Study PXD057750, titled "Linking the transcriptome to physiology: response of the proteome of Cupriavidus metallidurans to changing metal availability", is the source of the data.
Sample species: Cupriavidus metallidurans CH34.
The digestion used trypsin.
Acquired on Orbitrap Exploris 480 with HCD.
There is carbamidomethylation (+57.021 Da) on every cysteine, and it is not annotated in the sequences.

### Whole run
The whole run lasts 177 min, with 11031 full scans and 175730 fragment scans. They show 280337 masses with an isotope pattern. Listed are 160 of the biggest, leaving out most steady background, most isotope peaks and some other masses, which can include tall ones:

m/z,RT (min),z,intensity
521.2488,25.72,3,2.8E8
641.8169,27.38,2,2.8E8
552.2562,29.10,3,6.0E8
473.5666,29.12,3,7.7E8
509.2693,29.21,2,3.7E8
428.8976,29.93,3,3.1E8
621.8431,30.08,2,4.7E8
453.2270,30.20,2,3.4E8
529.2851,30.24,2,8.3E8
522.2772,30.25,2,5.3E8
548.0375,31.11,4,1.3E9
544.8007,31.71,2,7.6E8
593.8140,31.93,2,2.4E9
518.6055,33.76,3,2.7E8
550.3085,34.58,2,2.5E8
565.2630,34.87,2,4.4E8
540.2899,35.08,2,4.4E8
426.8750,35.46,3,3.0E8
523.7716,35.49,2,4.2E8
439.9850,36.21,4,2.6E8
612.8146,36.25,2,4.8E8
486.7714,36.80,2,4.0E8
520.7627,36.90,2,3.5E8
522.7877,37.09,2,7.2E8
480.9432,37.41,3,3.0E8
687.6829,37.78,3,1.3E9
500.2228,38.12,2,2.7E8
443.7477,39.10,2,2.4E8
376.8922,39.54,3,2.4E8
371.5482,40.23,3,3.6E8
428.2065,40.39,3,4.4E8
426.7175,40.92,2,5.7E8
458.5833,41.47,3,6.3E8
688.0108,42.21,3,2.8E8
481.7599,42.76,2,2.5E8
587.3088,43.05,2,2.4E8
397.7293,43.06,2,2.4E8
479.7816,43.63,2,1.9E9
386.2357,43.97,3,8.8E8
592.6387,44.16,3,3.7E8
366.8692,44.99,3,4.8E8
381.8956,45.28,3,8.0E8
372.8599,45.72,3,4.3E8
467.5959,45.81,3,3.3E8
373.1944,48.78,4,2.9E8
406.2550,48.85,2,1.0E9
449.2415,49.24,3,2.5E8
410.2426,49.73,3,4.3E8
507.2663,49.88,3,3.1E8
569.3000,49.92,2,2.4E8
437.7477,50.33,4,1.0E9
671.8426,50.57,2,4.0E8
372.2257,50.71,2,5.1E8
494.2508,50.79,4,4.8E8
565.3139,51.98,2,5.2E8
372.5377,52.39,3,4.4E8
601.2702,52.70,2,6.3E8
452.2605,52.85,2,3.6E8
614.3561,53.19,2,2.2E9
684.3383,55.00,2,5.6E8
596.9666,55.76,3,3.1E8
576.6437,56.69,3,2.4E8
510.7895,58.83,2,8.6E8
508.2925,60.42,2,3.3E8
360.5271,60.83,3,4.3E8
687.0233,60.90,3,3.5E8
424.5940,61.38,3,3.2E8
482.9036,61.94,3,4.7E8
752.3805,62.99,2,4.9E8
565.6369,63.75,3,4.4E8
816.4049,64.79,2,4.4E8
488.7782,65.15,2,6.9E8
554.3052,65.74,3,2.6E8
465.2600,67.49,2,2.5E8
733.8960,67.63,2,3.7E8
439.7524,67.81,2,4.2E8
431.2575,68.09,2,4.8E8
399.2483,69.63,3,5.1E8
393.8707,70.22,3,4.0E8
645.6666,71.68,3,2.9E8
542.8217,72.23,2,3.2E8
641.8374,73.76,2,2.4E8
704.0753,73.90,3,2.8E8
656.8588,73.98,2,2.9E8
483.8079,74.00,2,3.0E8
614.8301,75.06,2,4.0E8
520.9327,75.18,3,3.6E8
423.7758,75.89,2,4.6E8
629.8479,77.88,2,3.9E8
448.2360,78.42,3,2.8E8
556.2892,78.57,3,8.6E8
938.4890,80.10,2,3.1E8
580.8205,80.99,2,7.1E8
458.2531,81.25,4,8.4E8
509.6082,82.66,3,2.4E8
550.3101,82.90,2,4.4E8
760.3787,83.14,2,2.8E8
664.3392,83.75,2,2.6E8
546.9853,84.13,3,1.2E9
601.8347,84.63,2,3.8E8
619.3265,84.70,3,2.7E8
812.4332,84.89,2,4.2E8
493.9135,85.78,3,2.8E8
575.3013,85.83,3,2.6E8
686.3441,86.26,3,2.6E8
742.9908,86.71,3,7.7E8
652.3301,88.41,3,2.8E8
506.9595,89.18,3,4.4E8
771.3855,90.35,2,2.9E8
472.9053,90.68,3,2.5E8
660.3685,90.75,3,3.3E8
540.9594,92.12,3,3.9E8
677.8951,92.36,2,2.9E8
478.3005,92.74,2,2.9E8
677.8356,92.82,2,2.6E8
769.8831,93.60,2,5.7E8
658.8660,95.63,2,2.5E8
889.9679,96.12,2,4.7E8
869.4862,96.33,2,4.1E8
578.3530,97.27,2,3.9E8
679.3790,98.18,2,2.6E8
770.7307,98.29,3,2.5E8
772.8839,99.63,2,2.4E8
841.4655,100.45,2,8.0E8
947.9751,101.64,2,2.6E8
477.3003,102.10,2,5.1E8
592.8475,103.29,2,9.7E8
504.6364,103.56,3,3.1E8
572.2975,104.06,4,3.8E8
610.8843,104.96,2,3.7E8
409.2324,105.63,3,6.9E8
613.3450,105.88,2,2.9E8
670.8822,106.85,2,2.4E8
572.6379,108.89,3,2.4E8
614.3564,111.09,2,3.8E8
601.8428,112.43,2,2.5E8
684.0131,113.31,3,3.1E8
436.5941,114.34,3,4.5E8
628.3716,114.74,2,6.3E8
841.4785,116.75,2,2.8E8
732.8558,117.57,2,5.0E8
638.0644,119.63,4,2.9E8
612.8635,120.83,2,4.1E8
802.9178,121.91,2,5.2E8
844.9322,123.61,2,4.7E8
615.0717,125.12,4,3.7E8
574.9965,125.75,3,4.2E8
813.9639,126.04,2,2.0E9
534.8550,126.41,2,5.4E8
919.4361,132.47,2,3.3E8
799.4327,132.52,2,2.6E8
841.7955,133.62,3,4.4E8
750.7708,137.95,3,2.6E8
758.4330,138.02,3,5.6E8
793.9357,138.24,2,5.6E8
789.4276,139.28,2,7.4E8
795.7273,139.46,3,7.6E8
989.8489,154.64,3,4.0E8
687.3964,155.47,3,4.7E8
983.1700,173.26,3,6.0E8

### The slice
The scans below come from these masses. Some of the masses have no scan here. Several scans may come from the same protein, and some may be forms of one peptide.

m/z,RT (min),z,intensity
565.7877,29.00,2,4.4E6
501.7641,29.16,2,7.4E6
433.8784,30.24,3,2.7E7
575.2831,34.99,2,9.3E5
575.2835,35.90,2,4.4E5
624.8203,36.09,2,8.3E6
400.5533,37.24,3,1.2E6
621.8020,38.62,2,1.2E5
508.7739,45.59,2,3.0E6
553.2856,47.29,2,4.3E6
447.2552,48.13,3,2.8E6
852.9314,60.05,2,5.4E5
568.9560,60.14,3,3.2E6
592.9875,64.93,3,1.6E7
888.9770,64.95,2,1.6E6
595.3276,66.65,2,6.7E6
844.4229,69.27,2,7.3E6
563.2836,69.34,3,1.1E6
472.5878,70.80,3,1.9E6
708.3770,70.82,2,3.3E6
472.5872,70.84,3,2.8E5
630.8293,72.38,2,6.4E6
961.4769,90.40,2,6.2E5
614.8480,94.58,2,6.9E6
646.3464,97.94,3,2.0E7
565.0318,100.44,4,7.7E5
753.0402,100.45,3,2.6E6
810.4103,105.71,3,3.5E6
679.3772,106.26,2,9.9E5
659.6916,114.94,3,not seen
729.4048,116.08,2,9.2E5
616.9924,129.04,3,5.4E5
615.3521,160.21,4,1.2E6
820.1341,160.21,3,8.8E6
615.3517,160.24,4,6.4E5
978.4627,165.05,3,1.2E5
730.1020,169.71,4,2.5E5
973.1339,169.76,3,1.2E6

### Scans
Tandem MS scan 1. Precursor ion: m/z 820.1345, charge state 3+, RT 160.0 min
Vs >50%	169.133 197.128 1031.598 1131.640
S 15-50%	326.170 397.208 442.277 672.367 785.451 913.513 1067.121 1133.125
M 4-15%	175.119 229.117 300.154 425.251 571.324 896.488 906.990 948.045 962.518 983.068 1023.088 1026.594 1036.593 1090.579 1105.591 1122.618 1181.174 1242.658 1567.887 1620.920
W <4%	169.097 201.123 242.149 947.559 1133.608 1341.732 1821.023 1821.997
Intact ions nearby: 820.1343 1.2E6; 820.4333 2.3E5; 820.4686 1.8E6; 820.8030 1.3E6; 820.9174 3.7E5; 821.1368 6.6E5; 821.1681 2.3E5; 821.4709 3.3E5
Sequence: PVEAPAGLRPLMSLLQITEPGIR 99%
Protein: Chromosome partition protein Smc (smc, Q1LNG7)
Ion assignments: int. AP (169.097), a2+ (169.133), y1+ (175.119), b2+ (197.128), int. SL (201.123), int. VE (229.117), int. LQ (242.149), int. VEA (300.154), b3+ (326.170), b4+ (397.208), y4-NH3+ (425.251), y4+ (442.277), y5+ (571.324), y6+ (672.367), y7+ (785.451), y8-NH3+ (896.488), y8+ (913.513), y17++ (947.559), y18++ (983.068), y19-NH3++ (1023.088), y9+ (1026.594), y19++ (1031.598), y20++ (1067.121), y21++ (1131.640), y22++ (1181.174), y14+ (1567.887)

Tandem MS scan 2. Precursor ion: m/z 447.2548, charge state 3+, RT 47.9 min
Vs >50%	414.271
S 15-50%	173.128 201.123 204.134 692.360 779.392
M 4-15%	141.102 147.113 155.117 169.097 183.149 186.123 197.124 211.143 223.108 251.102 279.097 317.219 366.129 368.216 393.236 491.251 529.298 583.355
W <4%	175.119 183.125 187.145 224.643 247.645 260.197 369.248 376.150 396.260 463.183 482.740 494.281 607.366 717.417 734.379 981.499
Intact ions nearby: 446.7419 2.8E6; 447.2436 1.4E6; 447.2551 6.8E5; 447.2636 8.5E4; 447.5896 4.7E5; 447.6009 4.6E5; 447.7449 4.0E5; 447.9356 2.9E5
Sequence: RVHTLQMDVLK 90%
Protein: Chromosome partition protein Smc (smc, Q1LNG7)
Ion assignments: y1+ (147.113), b3++ (197.124), b4++ (247.645), y2+ (260.197), b6++ (368.216), b3+ (393.236), b8-NH3++ (482.740), b8++ (491.251), b4+ (494.281), b5+ (607.366), b6-H2O+ (717.417), b8+ (981.499)

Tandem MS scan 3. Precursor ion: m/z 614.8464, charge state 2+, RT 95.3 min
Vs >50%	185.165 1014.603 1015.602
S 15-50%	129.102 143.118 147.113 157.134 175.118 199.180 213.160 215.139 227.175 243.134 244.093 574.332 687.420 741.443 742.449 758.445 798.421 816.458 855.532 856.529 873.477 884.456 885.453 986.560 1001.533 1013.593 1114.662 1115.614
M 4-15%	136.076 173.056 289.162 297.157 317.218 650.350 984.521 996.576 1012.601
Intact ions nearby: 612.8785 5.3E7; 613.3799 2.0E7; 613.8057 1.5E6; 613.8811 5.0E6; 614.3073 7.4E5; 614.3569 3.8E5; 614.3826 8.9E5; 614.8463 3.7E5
Sequence: IELDALSAQLR 99%
Protein: Chromosome partition protein Smc (smc, Q1LNG7)
Ion assignments: y1+ (175.118), a2+ (215.139), b2+ (243.134), y5+ (574.332), y6+ (687.420), y7+ (758.445), y8+ (873.477), y9+ (986.560), y10+ (1115.614)

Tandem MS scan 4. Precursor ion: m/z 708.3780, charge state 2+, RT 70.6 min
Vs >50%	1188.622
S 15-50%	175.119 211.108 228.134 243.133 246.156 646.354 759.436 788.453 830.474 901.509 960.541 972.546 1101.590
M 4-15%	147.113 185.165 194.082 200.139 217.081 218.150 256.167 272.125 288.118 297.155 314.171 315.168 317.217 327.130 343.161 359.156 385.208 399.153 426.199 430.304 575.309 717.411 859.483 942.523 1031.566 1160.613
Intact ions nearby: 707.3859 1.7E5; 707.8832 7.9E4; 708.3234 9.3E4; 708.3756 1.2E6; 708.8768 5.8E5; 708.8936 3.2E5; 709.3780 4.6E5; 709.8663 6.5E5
Sequence: VQSEAAAIASLEAR 99%
Protein: Chromosome partition protein Smc (smc, Q1LNG7)
Ion assignments: y1+ (175.119), a2+ (200.139), b2-NH3+ (211.108), int. SE (217.081), b2+ (228.134), int. LE (243.133), y2+ (246.156), int. EAA (272.125), int. SEA (288.118), b3-H2O+ (297.155), int. LEA (314.171), b3+ (315.168), int. EAAA (343.161), int. SEAA (359.156), b4-H2O+ (426.199), y5+ (575.309), y6+ (646.354), y7+ (759.436), y8+ (830.474), y9+ (901.509), y10+ (972.546), y11+ (1101.590), y12+ (1188.622)
Probably co-isolated: AAIEATAAASEIVAK, charge 2, m/z 708.39; its peaks: y1+ (147.113), y2+ (218.150), b3+ (256.167), y3+ (317.217), b4+ (385.208), y4+ (430.304), y7+ (717.411), y8+ (788.453), y9+ (859.483), y10+ (960.541), y11+ (1031.566), y12+ (1160.613)

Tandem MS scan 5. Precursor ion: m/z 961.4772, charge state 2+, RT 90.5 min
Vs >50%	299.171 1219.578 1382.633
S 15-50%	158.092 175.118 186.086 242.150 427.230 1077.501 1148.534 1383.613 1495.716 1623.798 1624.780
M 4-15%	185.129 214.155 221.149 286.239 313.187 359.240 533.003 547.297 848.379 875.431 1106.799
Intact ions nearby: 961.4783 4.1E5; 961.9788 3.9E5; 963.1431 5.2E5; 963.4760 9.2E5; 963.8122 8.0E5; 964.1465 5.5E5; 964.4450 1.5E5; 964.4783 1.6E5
Sequence: NAIQIYAADSEQAGMLAR 99%
Protein: Chromosome partition protein Smc (smc, Q1LNG7)
Ion assignments: a2+ (158.092), y1+ (175.118), int. AI (185.129), b2+ (186.086), int. IQ-CO (214.155), int. IQ (242.150), b3+ (299.171), int. AIQ (313.187), y3+ (359.240), b4+ (427.230), y5+ (547.297), y8+ (875.431), y10+ (1077.501), y11+ (1148.534), y12+ (1219.578), y13+ (1382.633), y14+ (1495.716), y15+ (1623.798)

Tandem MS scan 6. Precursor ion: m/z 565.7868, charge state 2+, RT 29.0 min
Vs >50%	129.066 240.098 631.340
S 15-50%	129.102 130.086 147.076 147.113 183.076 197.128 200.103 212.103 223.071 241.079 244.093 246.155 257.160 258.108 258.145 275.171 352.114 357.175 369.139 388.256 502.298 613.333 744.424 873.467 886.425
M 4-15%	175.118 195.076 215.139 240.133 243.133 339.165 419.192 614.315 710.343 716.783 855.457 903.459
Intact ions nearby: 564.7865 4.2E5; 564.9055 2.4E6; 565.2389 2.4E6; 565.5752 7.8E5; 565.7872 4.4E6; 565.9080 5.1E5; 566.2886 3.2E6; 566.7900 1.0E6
Sequence: EQEIENLQK 99%
Protein: Chromosome partition protein Smc (smc, Q1LNG7)
Ion assignments: y1-H2O+ (129.102), y1-NH3+ (130.086), y1+ (147.113), int. EI-CO (215.139), b2-H2O+ (240.098), b2-NH3+ (241.079), int. EI (243.133), int. EN (244.093), y2-H2O+ (257.160), b2+ (258.108), y2-NH3+ (258.145), y2+ (275.171), int. IEN-H2O (339.165), int. IEN (357.175), b3-H2O+ (369.139), y3+ (388.256), y4+ (502.298), y5-H2O+ (613.333), y5-NH3+ (614.315), y5+ (631.340), y6+ (744.424), y7-H2O+ (855.457), y7+ (873.467)

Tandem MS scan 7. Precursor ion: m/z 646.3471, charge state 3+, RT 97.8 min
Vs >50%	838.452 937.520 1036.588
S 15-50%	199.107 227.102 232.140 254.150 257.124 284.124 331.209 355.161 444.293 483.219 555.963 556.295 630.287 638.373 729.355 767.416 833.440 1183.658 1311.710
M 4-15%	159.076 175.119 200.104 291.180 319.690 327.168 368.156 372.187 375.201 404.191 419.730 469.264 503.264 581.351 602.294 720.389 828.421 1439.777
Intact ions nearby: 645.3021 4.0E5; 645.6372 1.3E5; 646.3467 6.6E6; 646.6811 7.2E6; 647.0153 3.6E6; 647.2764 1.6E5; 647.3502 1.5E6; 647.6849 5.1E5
Sequence: GTLPEGAQFVVAEGHLVGR 99%
Protein: Chromosome partition protein Smc (smc, Q1LNG7)
Ion assignments: b2+ (159.076), y1+ (175.119), int. PE-CO (199.107), int. AQ (200.104), int. PE (227.102), y2+ (232.140), b3-H2O+ (254.150), int. GAQ (257.124), int. PEG (284.124), y5++ (291.180), y6++ (319.690), y3+ (331.209), int. PEGA (355.161), int. QFV (375.201), int. GAQF (404.191), y8++ (419.730), y4+ (444.293), y9++ (469.264), int. PEGAQ (483.219), y16+++ (555.963), y16+++ isotope (556.295), y5+ (581.351), int. PEGAQF (630.287), y6+ (638.373), y14++ (720.389), y7+ (767.416), y16++ (833.440), y8+ (838.452), y9+ (937.520), y10+ (1036.588), y11+ (1183.658), y12+ (1311.710), y14+ (1439.777)

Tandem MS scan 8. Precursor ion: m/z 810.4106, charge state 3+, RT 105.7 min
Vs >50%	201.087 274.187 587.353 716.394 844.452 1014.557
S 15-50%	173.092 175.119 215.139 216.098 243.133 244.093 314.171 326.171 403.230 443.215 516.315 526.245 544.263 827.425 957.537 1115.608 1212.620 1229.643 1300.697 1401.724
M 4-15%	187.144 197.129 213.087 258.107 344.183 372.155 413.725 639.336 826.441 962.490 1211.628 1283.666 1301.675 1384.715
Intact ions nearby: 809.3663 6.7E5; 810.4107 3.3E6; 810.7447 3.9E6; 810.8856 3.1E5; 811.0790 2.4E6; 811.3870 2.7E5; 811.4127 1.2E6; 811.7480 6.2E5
Sequence: AELETINEQTANTGLQEALEVR 99%
Protein: Chromosome partition protein Smc (smc, Q1LNG7)
Ion assignments: a2+ (173.092), y1+ (175.119), int. TI-CO (187.144), int. TI-H2O (197.129), b2+ (201.087), int. TI (215.139), int. NT (216.098), int. EL (243.133), int. NE (244.093), int. EQ (258.107), y2+ (274.187), b3+ (314.171), int. LET-H2O (326.171), int. LET (344.183), y3+ (403.230), y7-H2O++ (413.725), b4+ (443.215), y4+ (516.315), b5-H2O+ (526.245), b5+ (544.263), y5+ (587.353), b6-H2O+ (639.336), y6+ (716.394), y7-H2O+ (826.441), y7-NH3+ (827.425), y7+ (844.452), y8+ (957.537), y9+ (1014.557), y10+ (1115.608), y11-H2O+ (1211.628), y11-NH3+ (1212.620), y11+ (1229.643), y12-NH3+ (1283.666), y13-NH3+ (1384.715), y13+ (1401.724)

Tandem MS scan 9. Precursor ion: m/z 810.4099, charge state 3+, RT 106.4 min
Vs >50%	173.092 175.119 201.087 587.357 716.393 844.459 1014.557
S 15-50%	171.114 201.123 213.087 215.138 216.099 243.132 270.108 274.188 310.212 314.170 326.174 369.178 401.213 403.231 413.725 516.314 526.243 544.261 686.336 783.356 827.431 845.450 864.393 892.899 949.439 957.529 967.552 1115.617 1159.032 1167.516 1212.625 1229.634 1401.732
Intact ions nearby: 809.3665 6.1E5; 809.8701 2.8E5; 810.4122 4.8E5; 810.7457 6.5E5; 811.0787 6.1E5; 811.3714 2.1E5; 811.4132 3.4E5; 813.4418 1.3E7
The same precursor as scan 8. The peaks in common include scan 8's y4+, y5+, y6+, y7+, y8+, y9+, y10+ and y13+.
Sequence: AELETINEQTANTGLQEALEVR 99%
Protein: Chromosome partition protein Smc (smc, Q1LNG7)
Ion assignments: int. GL (171.114), a2+ (173.092), y1+ (175.119), b2+ (201.087), int. TI (215.138), int. NT (216.099), int. EL (243.132), y2+ (274.188), b3+ (314.170), y3+ (403.231), y7-H2O++ (413.725), y4+ (516.314), b5+ (544.261), y5+ (587.357), y6+ (716.393), y7-NH3+ (827.431), y7+ (844.459), y8+ (957.529), y9+ (1014.557), y10+ (1115.617), y11-NH3+ (1212.625), y13+ (1401.732)

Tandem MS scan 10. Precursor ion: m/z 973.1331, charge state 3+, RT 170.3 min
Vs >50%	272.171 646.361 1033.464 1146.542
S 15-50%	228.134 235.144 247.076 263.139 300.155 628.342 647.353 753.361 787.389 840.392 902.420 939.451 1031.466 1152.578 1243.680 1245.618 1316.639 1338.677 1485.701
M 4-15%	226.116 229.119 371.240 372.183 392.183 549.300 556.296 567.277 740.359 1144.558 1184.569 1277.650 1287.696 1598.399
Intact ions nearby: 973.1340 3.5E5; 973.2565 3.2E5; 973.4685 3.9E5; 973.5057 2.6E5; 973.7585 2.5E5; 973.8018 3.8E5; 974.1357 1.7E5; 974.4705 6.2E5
Sequence: MDLTEQEALLEEAQAVLMDSEEAVPR 90%
Protein: Chromosome partition protein Smc (smc, Q1LNG7)
Ion assignments: int. DL (229.119), b2+ (247.076), y2+ (272.171), int. EAV (300.155), y3+ (371.240), y7+ (787.389), y8+ (902.420), b9+ (1031.466), y9+ (1033.464), b10+ (1144.558), y10+ (1146.542), y11+ (1245.618), y12+ (1316.639)

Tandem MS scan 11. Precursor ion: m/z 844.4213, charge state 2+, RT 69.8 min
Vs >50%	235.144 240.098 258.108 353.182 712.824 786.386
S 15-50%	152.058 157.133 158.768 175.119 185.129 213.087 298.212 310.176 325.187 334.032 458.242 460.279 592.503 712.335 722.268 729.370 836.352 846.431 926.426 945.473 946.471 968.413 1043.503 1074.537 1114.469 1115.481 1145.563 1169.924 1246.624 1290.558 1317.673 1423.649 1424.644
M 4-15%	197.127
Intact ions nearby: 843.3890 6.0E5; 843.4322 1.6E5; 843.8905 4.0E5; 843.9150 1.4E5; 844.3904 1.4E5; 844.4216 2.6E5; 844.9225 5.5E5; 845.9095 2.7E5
Sequence: EQLATAEVDEAALAEK 99%
Protein: Chromosome partition protein Smc (smc, Q1LNG7)
Ion assignments: b2-H2O+ (240.098), b2+ (258.108), b3-H2O+ (353.182), y4+ (460.279), y8+ (846.431), y9+ (945.473), y9+ isotope (946.471), y10+ (1074.537), y11+ (1145.563), y12+ (1246.624), y13+ (1317.673)

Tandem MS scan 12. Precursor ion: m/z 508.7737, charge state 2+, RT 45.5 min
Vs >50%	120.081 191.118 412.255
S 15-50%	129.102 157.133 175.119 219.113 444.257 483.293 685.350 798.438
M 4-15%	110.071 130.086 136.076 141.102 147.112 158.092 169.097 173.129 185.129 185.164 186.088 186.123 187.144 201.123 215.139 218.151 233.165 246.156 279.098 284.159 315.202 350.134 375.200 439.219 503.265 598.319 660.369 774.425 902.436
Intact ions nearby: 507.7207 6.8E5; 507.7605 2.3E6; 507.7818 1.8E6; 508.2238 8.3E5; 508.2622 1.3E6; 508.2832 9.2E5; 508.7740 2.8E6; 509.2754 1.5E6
Sequence: AFLSDAPPAK 99%
Protein: Chromosome partition protein Smc (smc, Q1LNG7)
Ion assignments: imm(F) (120.081), y1-H2O+ (129.102), y1-NH3+ (130.086), int. AP-CO (141.102), y1+ (147.112), int. AP (169.097), a2+ (191.118), y2-NH3+ (201.123), y2+ (218.151), b2+ (219.113), y3+ (315.202), y4+ (412.255), y5+ (483.293), y6+ (598.319), y7+ (685.350), y8+ (798.438)

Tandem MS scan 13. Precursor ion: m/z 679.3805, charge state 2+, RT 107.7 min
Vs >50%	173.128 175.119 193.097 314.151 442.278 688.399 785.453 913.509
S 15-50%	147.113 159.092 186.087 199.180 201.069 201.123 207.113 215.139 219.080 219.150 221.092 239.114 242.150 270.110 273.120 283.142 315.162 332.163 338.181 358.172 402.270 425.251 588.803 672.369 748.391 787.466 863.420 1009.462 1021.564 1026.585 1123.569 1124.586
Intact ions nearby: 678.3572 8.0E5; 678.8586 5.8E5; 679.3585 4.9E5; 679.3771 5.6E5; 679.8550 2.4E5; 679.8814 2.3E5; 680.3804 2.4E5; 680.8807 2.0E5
Relative to scan 1, the neutral mass is about 1100.64 Da lighter. The peaks in common include scan 1's y1+, y4+, y6+, y7+, y8+ and y9+.
Sequence: MSLLQITEPGIR 99%
Protein: Chromosome partition protein Smc (smc, Q1LNG7)
Ion assignments: y1+ (175.119), b2-H2O+ (201.069), b2+ (219.080), b3-H2O+ (314.151), b3+ (332.163), y4-NH3+ (425.251), y4+ (442.278), y6+ (672.369), y7+ (785.453), y8+ (913.509), y9+ (1026.585)

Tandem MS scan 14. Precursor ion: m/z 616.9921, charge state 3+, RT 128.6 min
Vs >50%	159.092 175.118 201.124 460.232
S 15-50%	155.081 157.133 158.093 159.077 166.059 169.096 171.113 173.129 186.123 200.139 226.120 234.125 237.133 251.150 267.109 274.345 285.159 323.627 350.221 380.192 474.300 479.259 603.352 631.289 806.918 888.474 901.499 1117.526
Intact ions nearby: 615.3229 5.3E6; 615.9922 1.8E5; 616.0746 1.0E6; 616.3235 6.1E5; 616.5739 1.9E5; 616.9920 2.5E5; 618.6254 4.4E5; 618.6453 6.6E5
Sequence: VHIEPGWENALESVLR 90%
Protein: Chromosome partition protein Smc (smc, Q1LNG7)
Ion assignments: y1-NH3+ (158.093), imm(W) (159.092), y1+ (175.118), b2+ (237.133), b3+ (350.221), int. HIE (380.192), y4+ (474.300), b4+ (479.259), y5+ (603.352), y14++ (806.918), y8+ (901.499)

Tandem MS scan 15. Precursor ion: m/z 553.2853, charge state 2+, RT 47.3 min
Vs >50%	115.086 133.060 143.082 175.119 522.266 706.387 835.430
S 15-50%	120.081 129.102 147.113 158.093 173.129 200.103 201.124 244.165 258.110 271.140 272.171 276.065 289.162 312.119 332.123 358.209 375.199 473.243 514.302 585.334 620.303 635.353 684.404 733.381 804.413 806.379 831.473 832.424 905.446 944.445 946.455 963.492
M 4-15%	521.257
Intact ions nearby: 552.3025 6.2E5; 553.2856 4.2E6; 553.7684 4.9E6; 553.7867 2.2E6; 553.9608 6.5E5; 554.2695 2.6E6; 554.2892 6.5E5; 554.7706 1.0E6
Sequence: AAQEALFAER 99%
Protein: Chromosome partition protein Smc (smc, Q1LNG7)
Ion assignments: a2+ (115.086), imm(F) (120.081), b2+ (143.082), y1-NH3+ (158.093), y1+ (175.119), int. AQ (200.103), int. QE (258.110), b3+ (271.140), y3+ (375.199), y8-H2O++ (473.243), y4+ (522.266), y5+ (635.353), y6+ (706.387), y7+ (835.430), y8-NH3+ (946.455), y8+ (963.492)

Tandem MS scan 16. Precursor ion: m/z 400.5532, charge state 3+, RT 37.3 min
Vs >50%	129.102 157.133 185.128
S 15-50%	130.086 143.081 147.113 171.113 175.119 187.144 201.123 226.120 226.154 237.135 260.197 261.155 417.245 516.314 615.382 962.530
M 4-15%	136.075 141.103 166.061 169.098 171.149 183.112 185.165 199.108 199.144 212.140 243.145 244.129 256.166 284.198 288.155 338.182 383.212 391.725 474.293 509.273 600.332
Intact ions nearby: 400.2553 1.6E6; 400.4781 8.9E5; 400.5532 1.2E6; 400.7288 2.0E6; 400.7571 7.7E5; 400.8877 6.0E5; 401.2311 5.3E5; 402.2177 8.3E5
Sequence: VHTLQM[Oxidation]DVLK 90%
Protein: Chromosome partition protein Smc (smc, Q1LNG7)
Ion assignments: y1-H2O+ (129.102), y1-NH3+ (130.086), y1+ (147.113), b2+ (237.135), y2+ (260.197), b3+ (338.182), y4+ (474.293)
Probably co-isolated: ALVVGVNK, charge 2, m/z 400.26; its peaks: b2+ (185.128), y2+ (261.155), b3+ (284.198), y4+ (417.245), y5+ (516.314), y6+ (615.382)

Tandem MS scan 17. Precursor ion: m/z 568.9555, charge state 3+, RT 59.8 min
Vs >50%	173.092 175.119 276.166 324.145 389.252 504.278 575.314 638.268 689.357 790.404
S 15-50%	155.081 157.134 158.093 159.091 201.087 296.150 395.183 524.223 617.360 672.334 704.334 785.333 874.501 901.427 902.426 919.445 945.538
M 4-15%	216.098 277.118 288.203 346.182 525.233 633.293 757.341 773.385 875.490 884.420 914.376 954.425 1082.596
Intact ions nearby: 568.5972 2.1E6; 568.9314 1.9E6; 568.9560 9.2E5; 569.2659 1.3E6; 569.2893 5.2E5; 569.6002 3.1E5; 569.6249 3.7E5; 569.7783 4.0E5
Sequence: AESAYTHASAVLIDTR 98%
Protein: Chromosome partition protein Smc (smc, Q1LNG7)
Ion assignments: y1-NH3+ (158.093), a2+ (173.092), y1+ (175.119), b2+ (201.087), y2+ (276.166), y4+ (504.278), y5+ (617.360), y8+ (874.501), y9+ (945.538), y10+ (1082.596)
Probably co-isolated: HWAENFETNADTIR, charge 3, m/z 568.60; its peaks: y2+ (288.203), b2+ (324.145), y3+ (389.252), b3+ (395.183), b4+ (524.223), y5+ (575.314), b5+ (638.268), y6+ (689.357), b6+ (785.333), y7+ (790.404), b7+ (914.376), y8+ (919.445)

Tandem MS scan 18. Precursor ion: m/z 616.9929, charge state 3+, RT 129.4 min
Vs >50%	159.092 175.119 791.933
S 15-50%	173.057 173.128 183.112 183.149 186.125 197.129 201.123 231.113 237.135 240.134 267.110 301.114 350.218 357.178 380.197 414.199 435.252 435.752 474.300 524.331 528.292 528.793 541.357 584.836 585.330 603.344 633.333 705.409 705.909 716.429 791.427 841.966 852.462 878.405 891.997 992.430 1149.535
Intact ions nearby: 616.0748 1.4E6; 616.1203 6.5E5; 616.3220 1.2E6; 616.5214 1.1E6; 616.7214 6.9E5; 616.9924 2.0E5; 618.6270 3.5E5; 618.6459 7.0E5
The same precursor as scan 14. Shared peaks include that scan's b2+, b3+, y1+, y4+ and y5+.
Sequence: VHIEPGWENALESVLR 99%
Protein: Chromosome partition protein Smc (smc, Q1LNG7)
Ion assignments: imm(W) (159.092), y1+ (175.119), b2+ (237.135), b4++ (240.134), b3+ (350.218), y4+ (474.300), y5-H2O+ (585.330), y5+ (603.344), b6+ (633.333), y6+ (716.429)

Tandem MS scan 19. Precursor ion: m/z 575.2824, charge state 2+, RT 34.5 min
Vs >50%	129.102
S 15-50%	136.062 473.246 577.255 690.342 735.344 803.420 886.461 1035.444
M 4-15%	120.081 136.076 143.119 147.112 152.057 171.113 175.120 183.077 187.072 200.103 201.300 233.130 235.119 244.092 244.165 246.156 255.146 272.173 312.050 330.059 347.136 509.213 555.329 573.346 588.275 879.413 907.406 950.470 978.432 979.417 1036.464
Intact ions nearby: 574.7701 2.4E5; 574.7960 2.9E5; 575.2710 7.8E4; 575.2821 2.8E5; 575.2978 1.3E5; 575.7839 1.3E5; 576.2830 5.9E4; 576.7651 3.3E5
Sequence: AQM[Oxidation]LLSDEAR 99%
Protein: Chromosome partition protein Smc (smc, Q1LNG7)
Ion assignments: y1+ (175.120), b2-NH3+ (183.077), b2+ (200.103), y2+ (246.156), b3+ (347.136), y5+ (577.255), y6+ (690.342), y7+ (803.420), y8-CH4SO+ (886.461), y8+ (950.470)
Probably co-isolated: LGGGEFDSNPR, charge 2, m/z 574.77; its peaks: b2+ (171.113), y2+ (272.173), y4+ (473.246), y5+ (588.275), y6+ (735.344), y9+ (978.432), y10+ (1035.444)

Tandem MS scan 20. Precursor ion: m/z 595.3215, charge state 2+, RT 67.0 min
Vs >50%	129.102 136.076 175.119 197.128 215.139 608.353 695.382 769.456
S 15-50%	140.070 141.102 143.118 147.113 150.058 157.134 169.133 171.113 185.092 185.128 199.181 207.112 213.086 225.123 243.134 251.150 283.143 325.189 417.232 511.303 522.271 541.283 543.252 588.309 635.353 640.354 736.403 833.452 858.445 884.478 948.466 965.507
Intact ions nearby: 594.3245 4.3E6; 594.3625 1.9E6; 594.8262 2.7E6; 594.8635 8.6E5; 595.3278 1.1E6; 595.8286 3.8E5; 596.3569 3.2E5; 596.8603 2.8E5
Sequence: LAFYSPPPAAR 99%
Protein: Chromosome partition protein Smc (smc, Q1LNG7)
Ion assignments: imm(Y) (136.076), a2+ (157.134), y1+ (175.119), b2+ (185.128), y5+ (511.303), y6+ (608.353), y7+ (695.382), y8+ (858.445)

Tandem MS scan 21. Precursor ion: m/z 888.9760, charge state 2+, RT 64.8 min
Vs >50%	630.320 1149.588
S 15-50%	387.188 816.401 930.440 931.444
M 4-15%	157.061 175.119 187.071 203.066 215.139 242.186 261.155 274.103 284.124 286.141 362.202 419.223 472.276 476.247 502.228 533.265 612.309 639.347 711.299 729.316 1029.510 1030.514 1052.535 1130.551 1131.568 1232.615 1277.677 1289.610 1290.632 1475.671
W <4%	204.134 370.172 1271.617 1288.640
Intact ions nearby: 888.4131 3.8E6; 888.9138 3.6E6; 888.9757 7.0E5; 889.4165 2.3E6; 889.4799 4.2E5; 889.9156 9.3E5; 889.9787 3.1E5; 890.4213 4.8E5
Sequence: LTGDLKPSYLQGEVTR 90%
Protein: Chromosome partition protein Smc (smc, Q1LNG7)
Ion assignments: y1+ (175.119), b2+ (215.139), int. TGD (274.103), int. GDL (286.141), b4+ (387.188), int. KPSY (476.247), y11++ (639.347), y9+ (1052.535), y10-H2O+ (1131.568), y10+ (1149.588), y11+ (1277.677)

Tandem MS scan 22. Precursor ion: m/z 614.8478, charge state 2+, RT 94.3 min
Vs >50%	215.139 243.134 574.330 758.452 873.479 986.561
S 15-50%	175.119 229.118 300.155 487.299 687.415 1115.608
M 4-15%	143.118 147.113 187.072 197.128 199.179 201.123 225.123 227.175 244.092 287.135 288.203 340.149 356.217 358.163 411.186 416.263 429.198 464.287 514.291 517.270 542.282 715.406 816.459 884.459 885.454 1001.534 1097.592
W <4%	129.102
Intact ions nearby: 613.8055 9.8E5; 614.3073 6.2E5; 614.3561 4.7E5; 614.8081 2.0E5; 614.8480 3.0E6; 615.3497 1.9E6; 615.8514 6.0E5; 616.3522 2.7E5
Same precursor as scan 3. The peaks in common include that scan's b2+, y1+, y5+, y6+, y7+, y8+, y9+ and y10+.
Sequence: IELDALSAQLR 99%
Protein: Chromosome partition protein Smc (smc, Q1LNG7)
Ion assignments: y1+ (175.119), int. DA (187.072), int. LS (201.123), a2+ (215.139), b2-H2O+ (225.123), int. LD (229.118), b2+ (243.134), int. SAQ (287.135), y2+ (288.203), int. LDA (300.155), int. ELD-H2O (340.149), b3+ (356.217), int. ELD (358.163), y3+ (416.263), int. ELDA (429.198), y4+ (487.299), a5+ (514.291), b5+ (542.282), y5+ (574.330), y6+ (687.415), y7+ (758.452), y8+ (873.479), y9+ (986.561), y10-H2O+ (1097.592), y10+ (1115.608)

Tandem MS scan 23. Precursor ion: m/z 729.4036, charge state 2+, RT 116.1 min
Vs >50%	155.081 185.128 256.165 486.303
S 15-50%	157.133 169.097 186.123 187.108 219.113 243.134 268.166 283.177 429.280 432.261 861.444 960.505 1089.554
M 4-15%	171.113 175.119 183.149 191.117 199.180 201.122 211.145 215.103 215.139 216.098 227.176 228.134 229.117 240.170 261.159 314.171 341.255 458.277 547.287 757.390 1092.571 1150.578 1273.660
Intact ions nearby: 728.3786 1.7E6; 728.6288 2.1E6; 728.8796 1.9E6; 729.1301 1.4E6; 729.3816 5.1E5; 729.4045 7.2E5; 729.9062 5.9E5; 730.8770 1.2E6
Sequence: LAALEVSNLDWVK 99%
Protein: Chromosome partition protein Smc (smc, Q1LNG7)
Ion assignments: a2+ (157.133), b2+ (185.128), b3+ (256.165), int. ALE (314.171), y3+ (432.261), y4+ (547.287), y6-NH3+ (757.390), y7+ (861.444), y8+ (960.505), y9+ (1089.554)

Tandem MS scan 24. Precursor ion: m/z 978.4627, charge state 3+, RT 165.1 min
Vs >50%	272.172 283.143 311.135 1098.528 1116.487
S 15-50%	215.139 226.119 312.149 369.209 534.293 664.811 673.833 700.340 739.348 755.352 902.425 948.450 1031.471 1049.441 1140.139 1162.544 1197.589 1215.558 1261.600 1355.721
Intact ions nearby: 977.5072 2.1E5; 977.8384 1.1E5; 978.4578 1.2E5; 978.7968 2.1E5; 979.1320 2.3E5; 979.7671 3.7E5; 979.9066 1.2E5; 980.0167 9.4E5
Against scan 10, the neutral mass is about 15.99 Da heavier. Recurring here: scan 10's b9+, y2+ and y8+. Shifted by that mass: scan 10's y9+ to 1049.441, y10+ to 1162.544, y11+ to 1261.600.
Sequence: MDLTEQEALLEEAQAVLM[Oxidation]DSEEAVPR 60%
Protein: Chromosome partition protein Smc (smc, Q1LNG7), if the peptide is right
Ion assignments: y2+ (272.172), y8+ (902.425), b9+ (1031.471), y9+ (1049.441), y10+ (1162.544), y11+ (1261.600)

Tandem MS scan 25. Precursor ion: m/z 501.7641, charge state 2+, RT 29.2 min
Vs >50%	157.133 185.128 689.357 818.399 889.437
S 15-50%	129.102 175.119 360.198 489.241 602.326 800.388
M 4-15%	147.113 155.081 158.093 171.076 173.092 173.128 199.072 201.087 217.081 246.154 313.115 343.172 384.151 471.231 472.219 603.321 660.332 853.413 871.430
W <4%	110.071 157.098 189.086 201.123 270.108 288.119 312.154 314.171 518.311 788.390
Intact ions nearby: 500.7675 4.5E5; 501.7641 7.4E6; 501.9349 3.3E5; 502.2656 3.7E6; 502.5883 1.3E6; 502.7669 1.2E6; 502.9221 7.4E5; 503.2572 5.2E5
Sequence: IAESLENAR 99%
Protein: Chromosome partition protein Smc (smc, Q1LNG7)
Ion assignments: a2+ (157.133), y1-NH3+ (158.093), int. AE-CO (173.092), int. SL-CO (173.128), y1+ (175.119), b2+ (185.128), int. ES-CO (189.086), int. ES-H2O (199.072), int. AE (201.087), int. SL (201.123), int. ES (217.081), y2+ (246.154), int. AES-H2O (270.108), int. AES (288.119), b3+ (314.171), y3-NH3+ (343.172), y3+ (360.198), y4-H2O+ (471.231), y4-NH3+ (472.219), y4+ (489.241), y5+ (602.326), y6+ (689.357), y7-H2O+ (800.388), y7+ (818.399), y8-H2O+ (871.430), y8+ (889.437)

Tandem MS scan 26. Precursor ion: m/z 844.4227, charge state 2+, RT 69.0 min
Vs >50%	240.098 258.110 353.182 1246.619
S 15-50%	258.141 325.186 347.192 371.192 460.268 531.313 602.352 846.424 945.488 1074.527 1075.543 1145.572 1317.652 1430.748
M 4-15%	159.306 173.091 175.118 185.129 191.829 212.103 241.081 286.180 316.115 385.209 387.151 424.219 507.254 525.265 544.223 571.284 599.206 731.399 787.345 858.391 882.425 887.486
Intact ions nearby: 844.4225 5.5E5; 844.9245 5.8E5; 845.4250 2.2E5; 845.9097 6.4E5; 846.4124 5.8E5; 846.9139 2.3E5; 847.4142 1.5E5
Same precursor as scan 11. Recurring here: scan 11's b2+, y8+, y9+, y10+, y11+, y12+ and y13+.
Sequence: EQLATAEVDEAALAEK 99%
Protein: Chromosome partition protein Smc (smc, Q1LNG7)
Ion assignments: int. AT (173.091), int. LA (185.129), b2-H2O+ (240.098), b2-NH3+ (241.081), b2+ (258.110), y2-H2O+ (258.141), int. DEA (316.115), y3+ (347.192), b3-H2O+ (353.182), b3+ (371.192), int. EAAL (385.209), int. DEAA (387.151), b4-H2O+ (424.219), b5-H2O+ (525.265), y5+ (531.313), y6+ (602.352), y7+ (731.399), y8+ (846.424), y9+ (945.488), y10+ (1074.527), y11+ (1145.572), y12+ (1246.619), y13+ (1317.652), y14+ (1430.748)

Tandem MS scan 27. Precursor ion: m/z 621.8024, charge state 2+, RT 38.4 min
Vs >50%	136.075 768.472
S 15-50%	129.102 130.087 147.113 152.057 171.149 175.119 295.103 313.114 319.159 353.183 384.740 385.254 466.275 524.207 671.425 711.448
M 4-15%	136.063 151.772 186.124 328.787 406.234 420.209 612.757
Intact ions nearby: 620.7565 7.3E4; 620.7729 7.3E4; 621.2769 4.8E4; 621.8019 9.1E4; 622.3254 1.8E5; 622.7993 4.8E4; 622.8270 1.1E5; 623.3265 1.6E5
Sequence: [Gln->pyro-Glu]-QLQENVQTDGK 80%
Protein: Chromosome partition protein Smc (smc, Q1LNG7), if the peptide is right
Ion assignments: y1-H2O+ (129.102), y1-NH3+ (130.087), y1+ (147.113), y2-H2O+ (186.124), y3+ (319.159), b3+ (353.183), y4+ (420.209)

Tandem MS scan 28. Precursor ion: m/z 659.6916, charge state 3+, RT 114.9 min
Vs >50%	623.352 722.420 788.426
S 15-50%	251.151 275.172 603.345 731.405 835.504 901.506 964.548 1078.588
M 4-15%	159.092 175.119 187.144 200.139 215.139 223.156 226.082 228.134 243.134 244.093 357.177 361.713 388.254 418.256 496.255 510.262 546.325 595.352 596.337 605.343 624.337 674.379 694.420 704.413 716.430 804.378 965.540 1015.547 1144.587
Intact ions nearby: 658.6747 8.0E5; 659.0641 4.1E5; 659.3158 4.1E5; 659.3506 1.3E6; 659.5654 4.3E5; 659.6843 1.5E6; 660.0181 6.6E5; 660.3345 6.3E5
Compared with scan 18, the neutral mass is about 128.10 Da heavier. Recurring here: that scan's y1+, y5+ and y6+.
Sequence: KVHIEPGWENALESVLR 80%
Protein: Chromosome partition protein Smc (smc, Q1LNG7), if the peptide is right
Ion assignments: imm(W) (159.092), y1+ (175.119), y5+ (603.345), b6+ (704.413), y6+ (716.430), y8+ (901.506)
Probably co-isolated: HLGTTIVIENLGGAGGTIGAK, charge 3, m/z 660.37; its peaks: b2+ (251.151), y3+ (275.172), y4+ (388.254), y6+ (546.325), b6+ (623.352), y8+ (674.379), b7+ (722.420), y9+ (731.405), y10+ (788.426), b8+ (835.504), b9+ (964.548), y12+ (1015.547), b10+ (1078.588)

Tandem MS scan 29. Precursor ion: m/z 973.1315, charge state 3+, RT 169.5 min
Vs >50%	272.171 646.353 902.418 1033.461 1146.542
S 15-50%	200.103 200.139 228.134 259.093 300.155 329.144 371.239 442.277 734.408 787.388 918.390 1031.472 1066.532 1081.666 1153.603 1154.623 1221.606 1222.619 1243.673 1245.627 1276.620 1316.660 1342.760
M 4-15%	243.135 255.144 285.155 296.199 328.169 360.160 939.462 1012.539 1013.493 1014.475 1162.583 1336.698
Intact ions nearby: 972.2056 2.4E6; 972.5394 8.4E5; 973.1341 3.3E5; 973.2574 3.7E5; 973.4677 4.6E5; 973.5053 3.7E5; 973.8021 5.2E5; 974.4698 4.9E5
Same precursor as scan 10. Recurring here: that scan's y2+, y3+, y7+, y8+, y9+, y10+, y11+ and y12+.
Sequence: MDLTEQEALLEEAQAVLMDSEEAVPR 90%
Protein: Chromosome partition protein Smc (smc, Q1LNG7)
Ion assignments: int. AQ (200.103), int. LE (243.135), y2-NH3+ (255.144), int. EE (259.093), y2+ (272.171), int. EAV (300.155), int. QEA (329.144), b3+ (360.160), y3+ (371.239), y4+ (442.277), y7+ (787.388), y8+ (902.418), b8+ (918.390), b9+ (1031.472), y9+ (1033.461), y10+ (1146.542), y11+ (1245.627), y12+ (1316.660)

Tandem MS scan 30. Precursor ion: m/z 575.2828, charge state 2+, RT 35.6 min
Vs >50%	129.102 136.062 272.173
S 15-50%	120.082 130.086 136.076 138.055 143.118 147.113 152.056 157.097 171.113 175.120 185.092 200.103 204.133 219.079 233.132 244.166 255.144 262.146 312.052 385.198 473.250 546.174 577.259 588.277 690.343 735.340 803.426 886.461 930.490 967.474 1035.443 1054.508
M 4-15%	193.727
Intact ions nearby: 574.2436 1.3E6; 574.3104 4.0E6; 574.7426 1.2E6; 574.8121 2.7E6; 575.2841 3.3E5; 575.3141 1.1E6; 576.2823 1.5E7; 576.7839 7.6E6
Same precursor as scan 19. Recurring here: scan 19's b2+, y1+, y5+, y6+ and y7+.
Sequence: AQM[Oxidation]LLSDEAR 99%
Protein: Chromosome partition protein Smc (smc, Q1LNG7)
Ion assignments: y1+ (175.120), b2+ (200.103), y5+ (577.259), y6+ (690.343), y7+ (803.426), y8-CH4SO+ (886.461)

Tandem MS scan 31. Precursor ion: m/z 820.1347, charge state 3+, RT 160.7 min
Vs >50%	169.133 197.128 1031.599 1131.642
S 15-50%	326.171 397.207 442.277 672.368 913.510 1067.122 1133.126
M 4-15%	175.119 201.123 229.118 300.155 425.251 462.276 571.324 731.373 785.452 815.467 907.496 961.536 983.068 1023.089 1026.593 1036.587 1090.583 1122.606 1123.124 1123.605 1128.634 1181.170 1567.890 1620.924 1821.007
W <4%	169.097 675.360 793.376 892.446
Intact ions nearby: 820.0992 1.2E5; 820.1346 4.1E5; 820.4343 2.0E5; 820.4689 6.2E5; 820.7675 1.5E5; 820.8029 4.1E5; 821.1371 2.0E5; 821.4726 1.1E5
The same precursor as scan 1. Shared peaks include scan 1's y8+, y9+, y14+, y18++, y19++, y20++, y21++ and y22++.
Sequence: PVEAPAGLRPLMSLLQITEPGIR 99%
Protein: Chromosome partition protein Smc (smc, Q1LNG7)
Ion assignments: int. AP (169.097), a2+ (169.133), y1+ (175.119), b2+ (197.128), int. SL (201.123), int. VE (229.118), int. VEA (300.155), b3+ (326.171), b4+ (397.207), y4-NH3+ (425.251), y4+ (442.277), y5+ (571.324), y6+ (672.368), y7+ (785.452), y8+ (913.510), y18++ (983.068), y19-NH3++ (1023.089), y9+ (1026.593), y19++ (1031.599), y20++ (1067.122), y21-NH3++ (1123.124), y21++ (1131.642), y22++ (1181.170), y14+ (1567.890)

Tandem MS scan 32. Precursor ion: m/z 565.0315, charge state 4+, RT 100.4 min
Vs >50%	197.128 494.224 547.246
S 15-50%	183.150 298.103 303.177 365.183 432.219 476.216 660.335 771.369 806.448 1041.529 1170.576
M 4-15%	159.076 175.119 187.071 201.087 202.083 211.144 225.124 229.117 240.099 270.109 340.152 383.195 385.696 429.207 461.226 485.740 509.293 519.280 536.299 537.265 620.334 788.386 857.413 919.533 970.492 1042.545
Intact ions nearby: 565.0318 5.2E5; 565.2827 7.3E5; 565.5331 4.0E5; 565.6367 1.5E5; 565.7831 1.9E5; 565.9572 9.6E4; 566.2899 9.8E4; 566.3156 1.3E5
Sequence: SNQIREELAEIDAQIDEQR 99%
Protein: Chromosome partition protein Smc (smc, Q1LNG7)
Ion assignments: y1+ (175.119), b2+ (202.083), y2+ (303.177), y6-H2O++ (385.696), b7++ (429.207), y3+ (432.219), y4+ (547.246), y5+ (660.335), y6-NH3+ (771.369), y6+ (788.386), b7+ (857.413), b8+ (970.492), b9+ (1041.529), b10+ (1170.576)

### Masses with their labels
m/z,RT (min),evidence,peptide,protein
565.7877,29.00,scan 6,EQEIENLQK,smc
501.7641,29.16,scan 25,IAESLENAR,smc
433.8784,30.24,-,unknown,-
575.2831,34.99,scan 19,AQM[Oxidation]LLSDEAR,smc
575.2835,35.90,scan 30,AQM[Oxidation]LLSDEAR,smc
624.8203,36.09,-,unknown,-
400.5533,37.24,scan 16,VHTLQM[Oxidation]DVLK,smc
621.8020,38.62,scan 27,[Gln->pyro-Glu]-QLQENVQTDGK (uncertain),"smc, if the peptide is right"
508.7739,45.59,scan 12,AFLSDAPPAK,smc
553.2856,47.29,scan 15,AAQEALFAER,smc
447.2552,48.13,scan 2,RVHTLQMDVLK,smc
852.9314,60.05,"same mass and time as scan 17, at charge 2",AESAYTHASAVLIDTR,smc
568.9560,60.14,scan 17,AESAYTHASAVLIDTR,smc
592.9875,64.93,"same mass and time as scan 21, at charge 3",LTGDLKPSYLQGEVTR,smc
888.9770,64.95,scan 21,LTGDLKPSYLQGEVTR,smc
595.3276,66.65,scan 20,LAFYSPPPAAR,smc
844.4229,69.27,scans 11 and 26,EQLATAEVDEAALAEK,smc
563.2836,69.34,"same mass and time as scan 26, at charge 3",EQLATAEVDEAALAEK,smc
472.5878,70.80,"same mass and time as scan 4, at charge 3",VQSEAAAIASLEAR,smc
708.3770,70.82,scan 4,VQSEAAAIASLEAR,smc
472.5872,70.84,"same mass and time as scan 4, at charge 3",VQSEAAAIASLEAR,smc
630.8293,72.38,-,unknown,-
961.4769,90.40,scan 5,NAIQIYAADSEQAGMLAR,smc
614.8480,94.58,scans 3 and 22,IELDALSAQLR,smc
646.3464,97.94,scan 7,GTLPEGAQFVVAEGHLVGR,smc
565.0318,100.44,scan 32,SNQIREELAEIDAQIDEQR,smc
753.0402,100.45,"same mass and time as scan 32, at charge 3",SNQIREELAEIDAQIDEQR,smc
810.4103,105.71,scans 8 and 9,AELETINEQTANTGLQEALEVR,smc
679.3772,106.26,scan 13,MSLLQITEPGIR,smc
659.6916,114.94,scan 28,KVHIEPGWENALESVLR (uncertain),"smc, if the peptide is right"
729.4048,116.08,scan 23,LAALEVSNLDWVK,smc
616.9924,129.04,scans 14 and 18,VHIEPGWENALESVLR,smc
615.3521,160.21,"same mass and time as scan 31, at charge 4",PVEAPAGLRPLMSLLQITEPGIR,smc
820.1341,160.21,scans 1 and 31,PVEAPAGLRPLMSLLQITEPGIR,smc
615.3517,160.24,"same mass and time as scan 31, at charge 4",PVEAPAGLRPLMSLLQITEPGIR,smc
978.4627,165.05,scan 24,MDLTEQEALLEEAQAVLM[Oxidation]DSEEAVPR (uncertain),"smc, if the peptide is right"
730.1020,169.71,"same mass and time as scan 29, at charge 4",MDLTEQEALLEEAQAVLMDSEEAVPR,smc
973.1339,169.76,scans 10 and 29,MDLTEQEALLEEAQAVLMDSEEAVPR,smc

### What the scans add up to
- Scans 1, 2, 3, 4, 5, 6, 7, 8, 9, 10, 11, 12, 13, 14, 15, 16, 17, 18, 19, 20, 21, 22, 23, 25, 26, 29, 30, 31 and 32: 22 peptides of Chromosome partition protein Smc (smc, Q1LNG7). These scans cover residues 442-467, 479-492, 528-543, 546-602, 626-671, 675-684, 690-705, 714-724, 736-754, 805-814, 837-867, 879-889 and 928-959 of its 1171 residues. Scans 24, 27 and 28 may belong here too.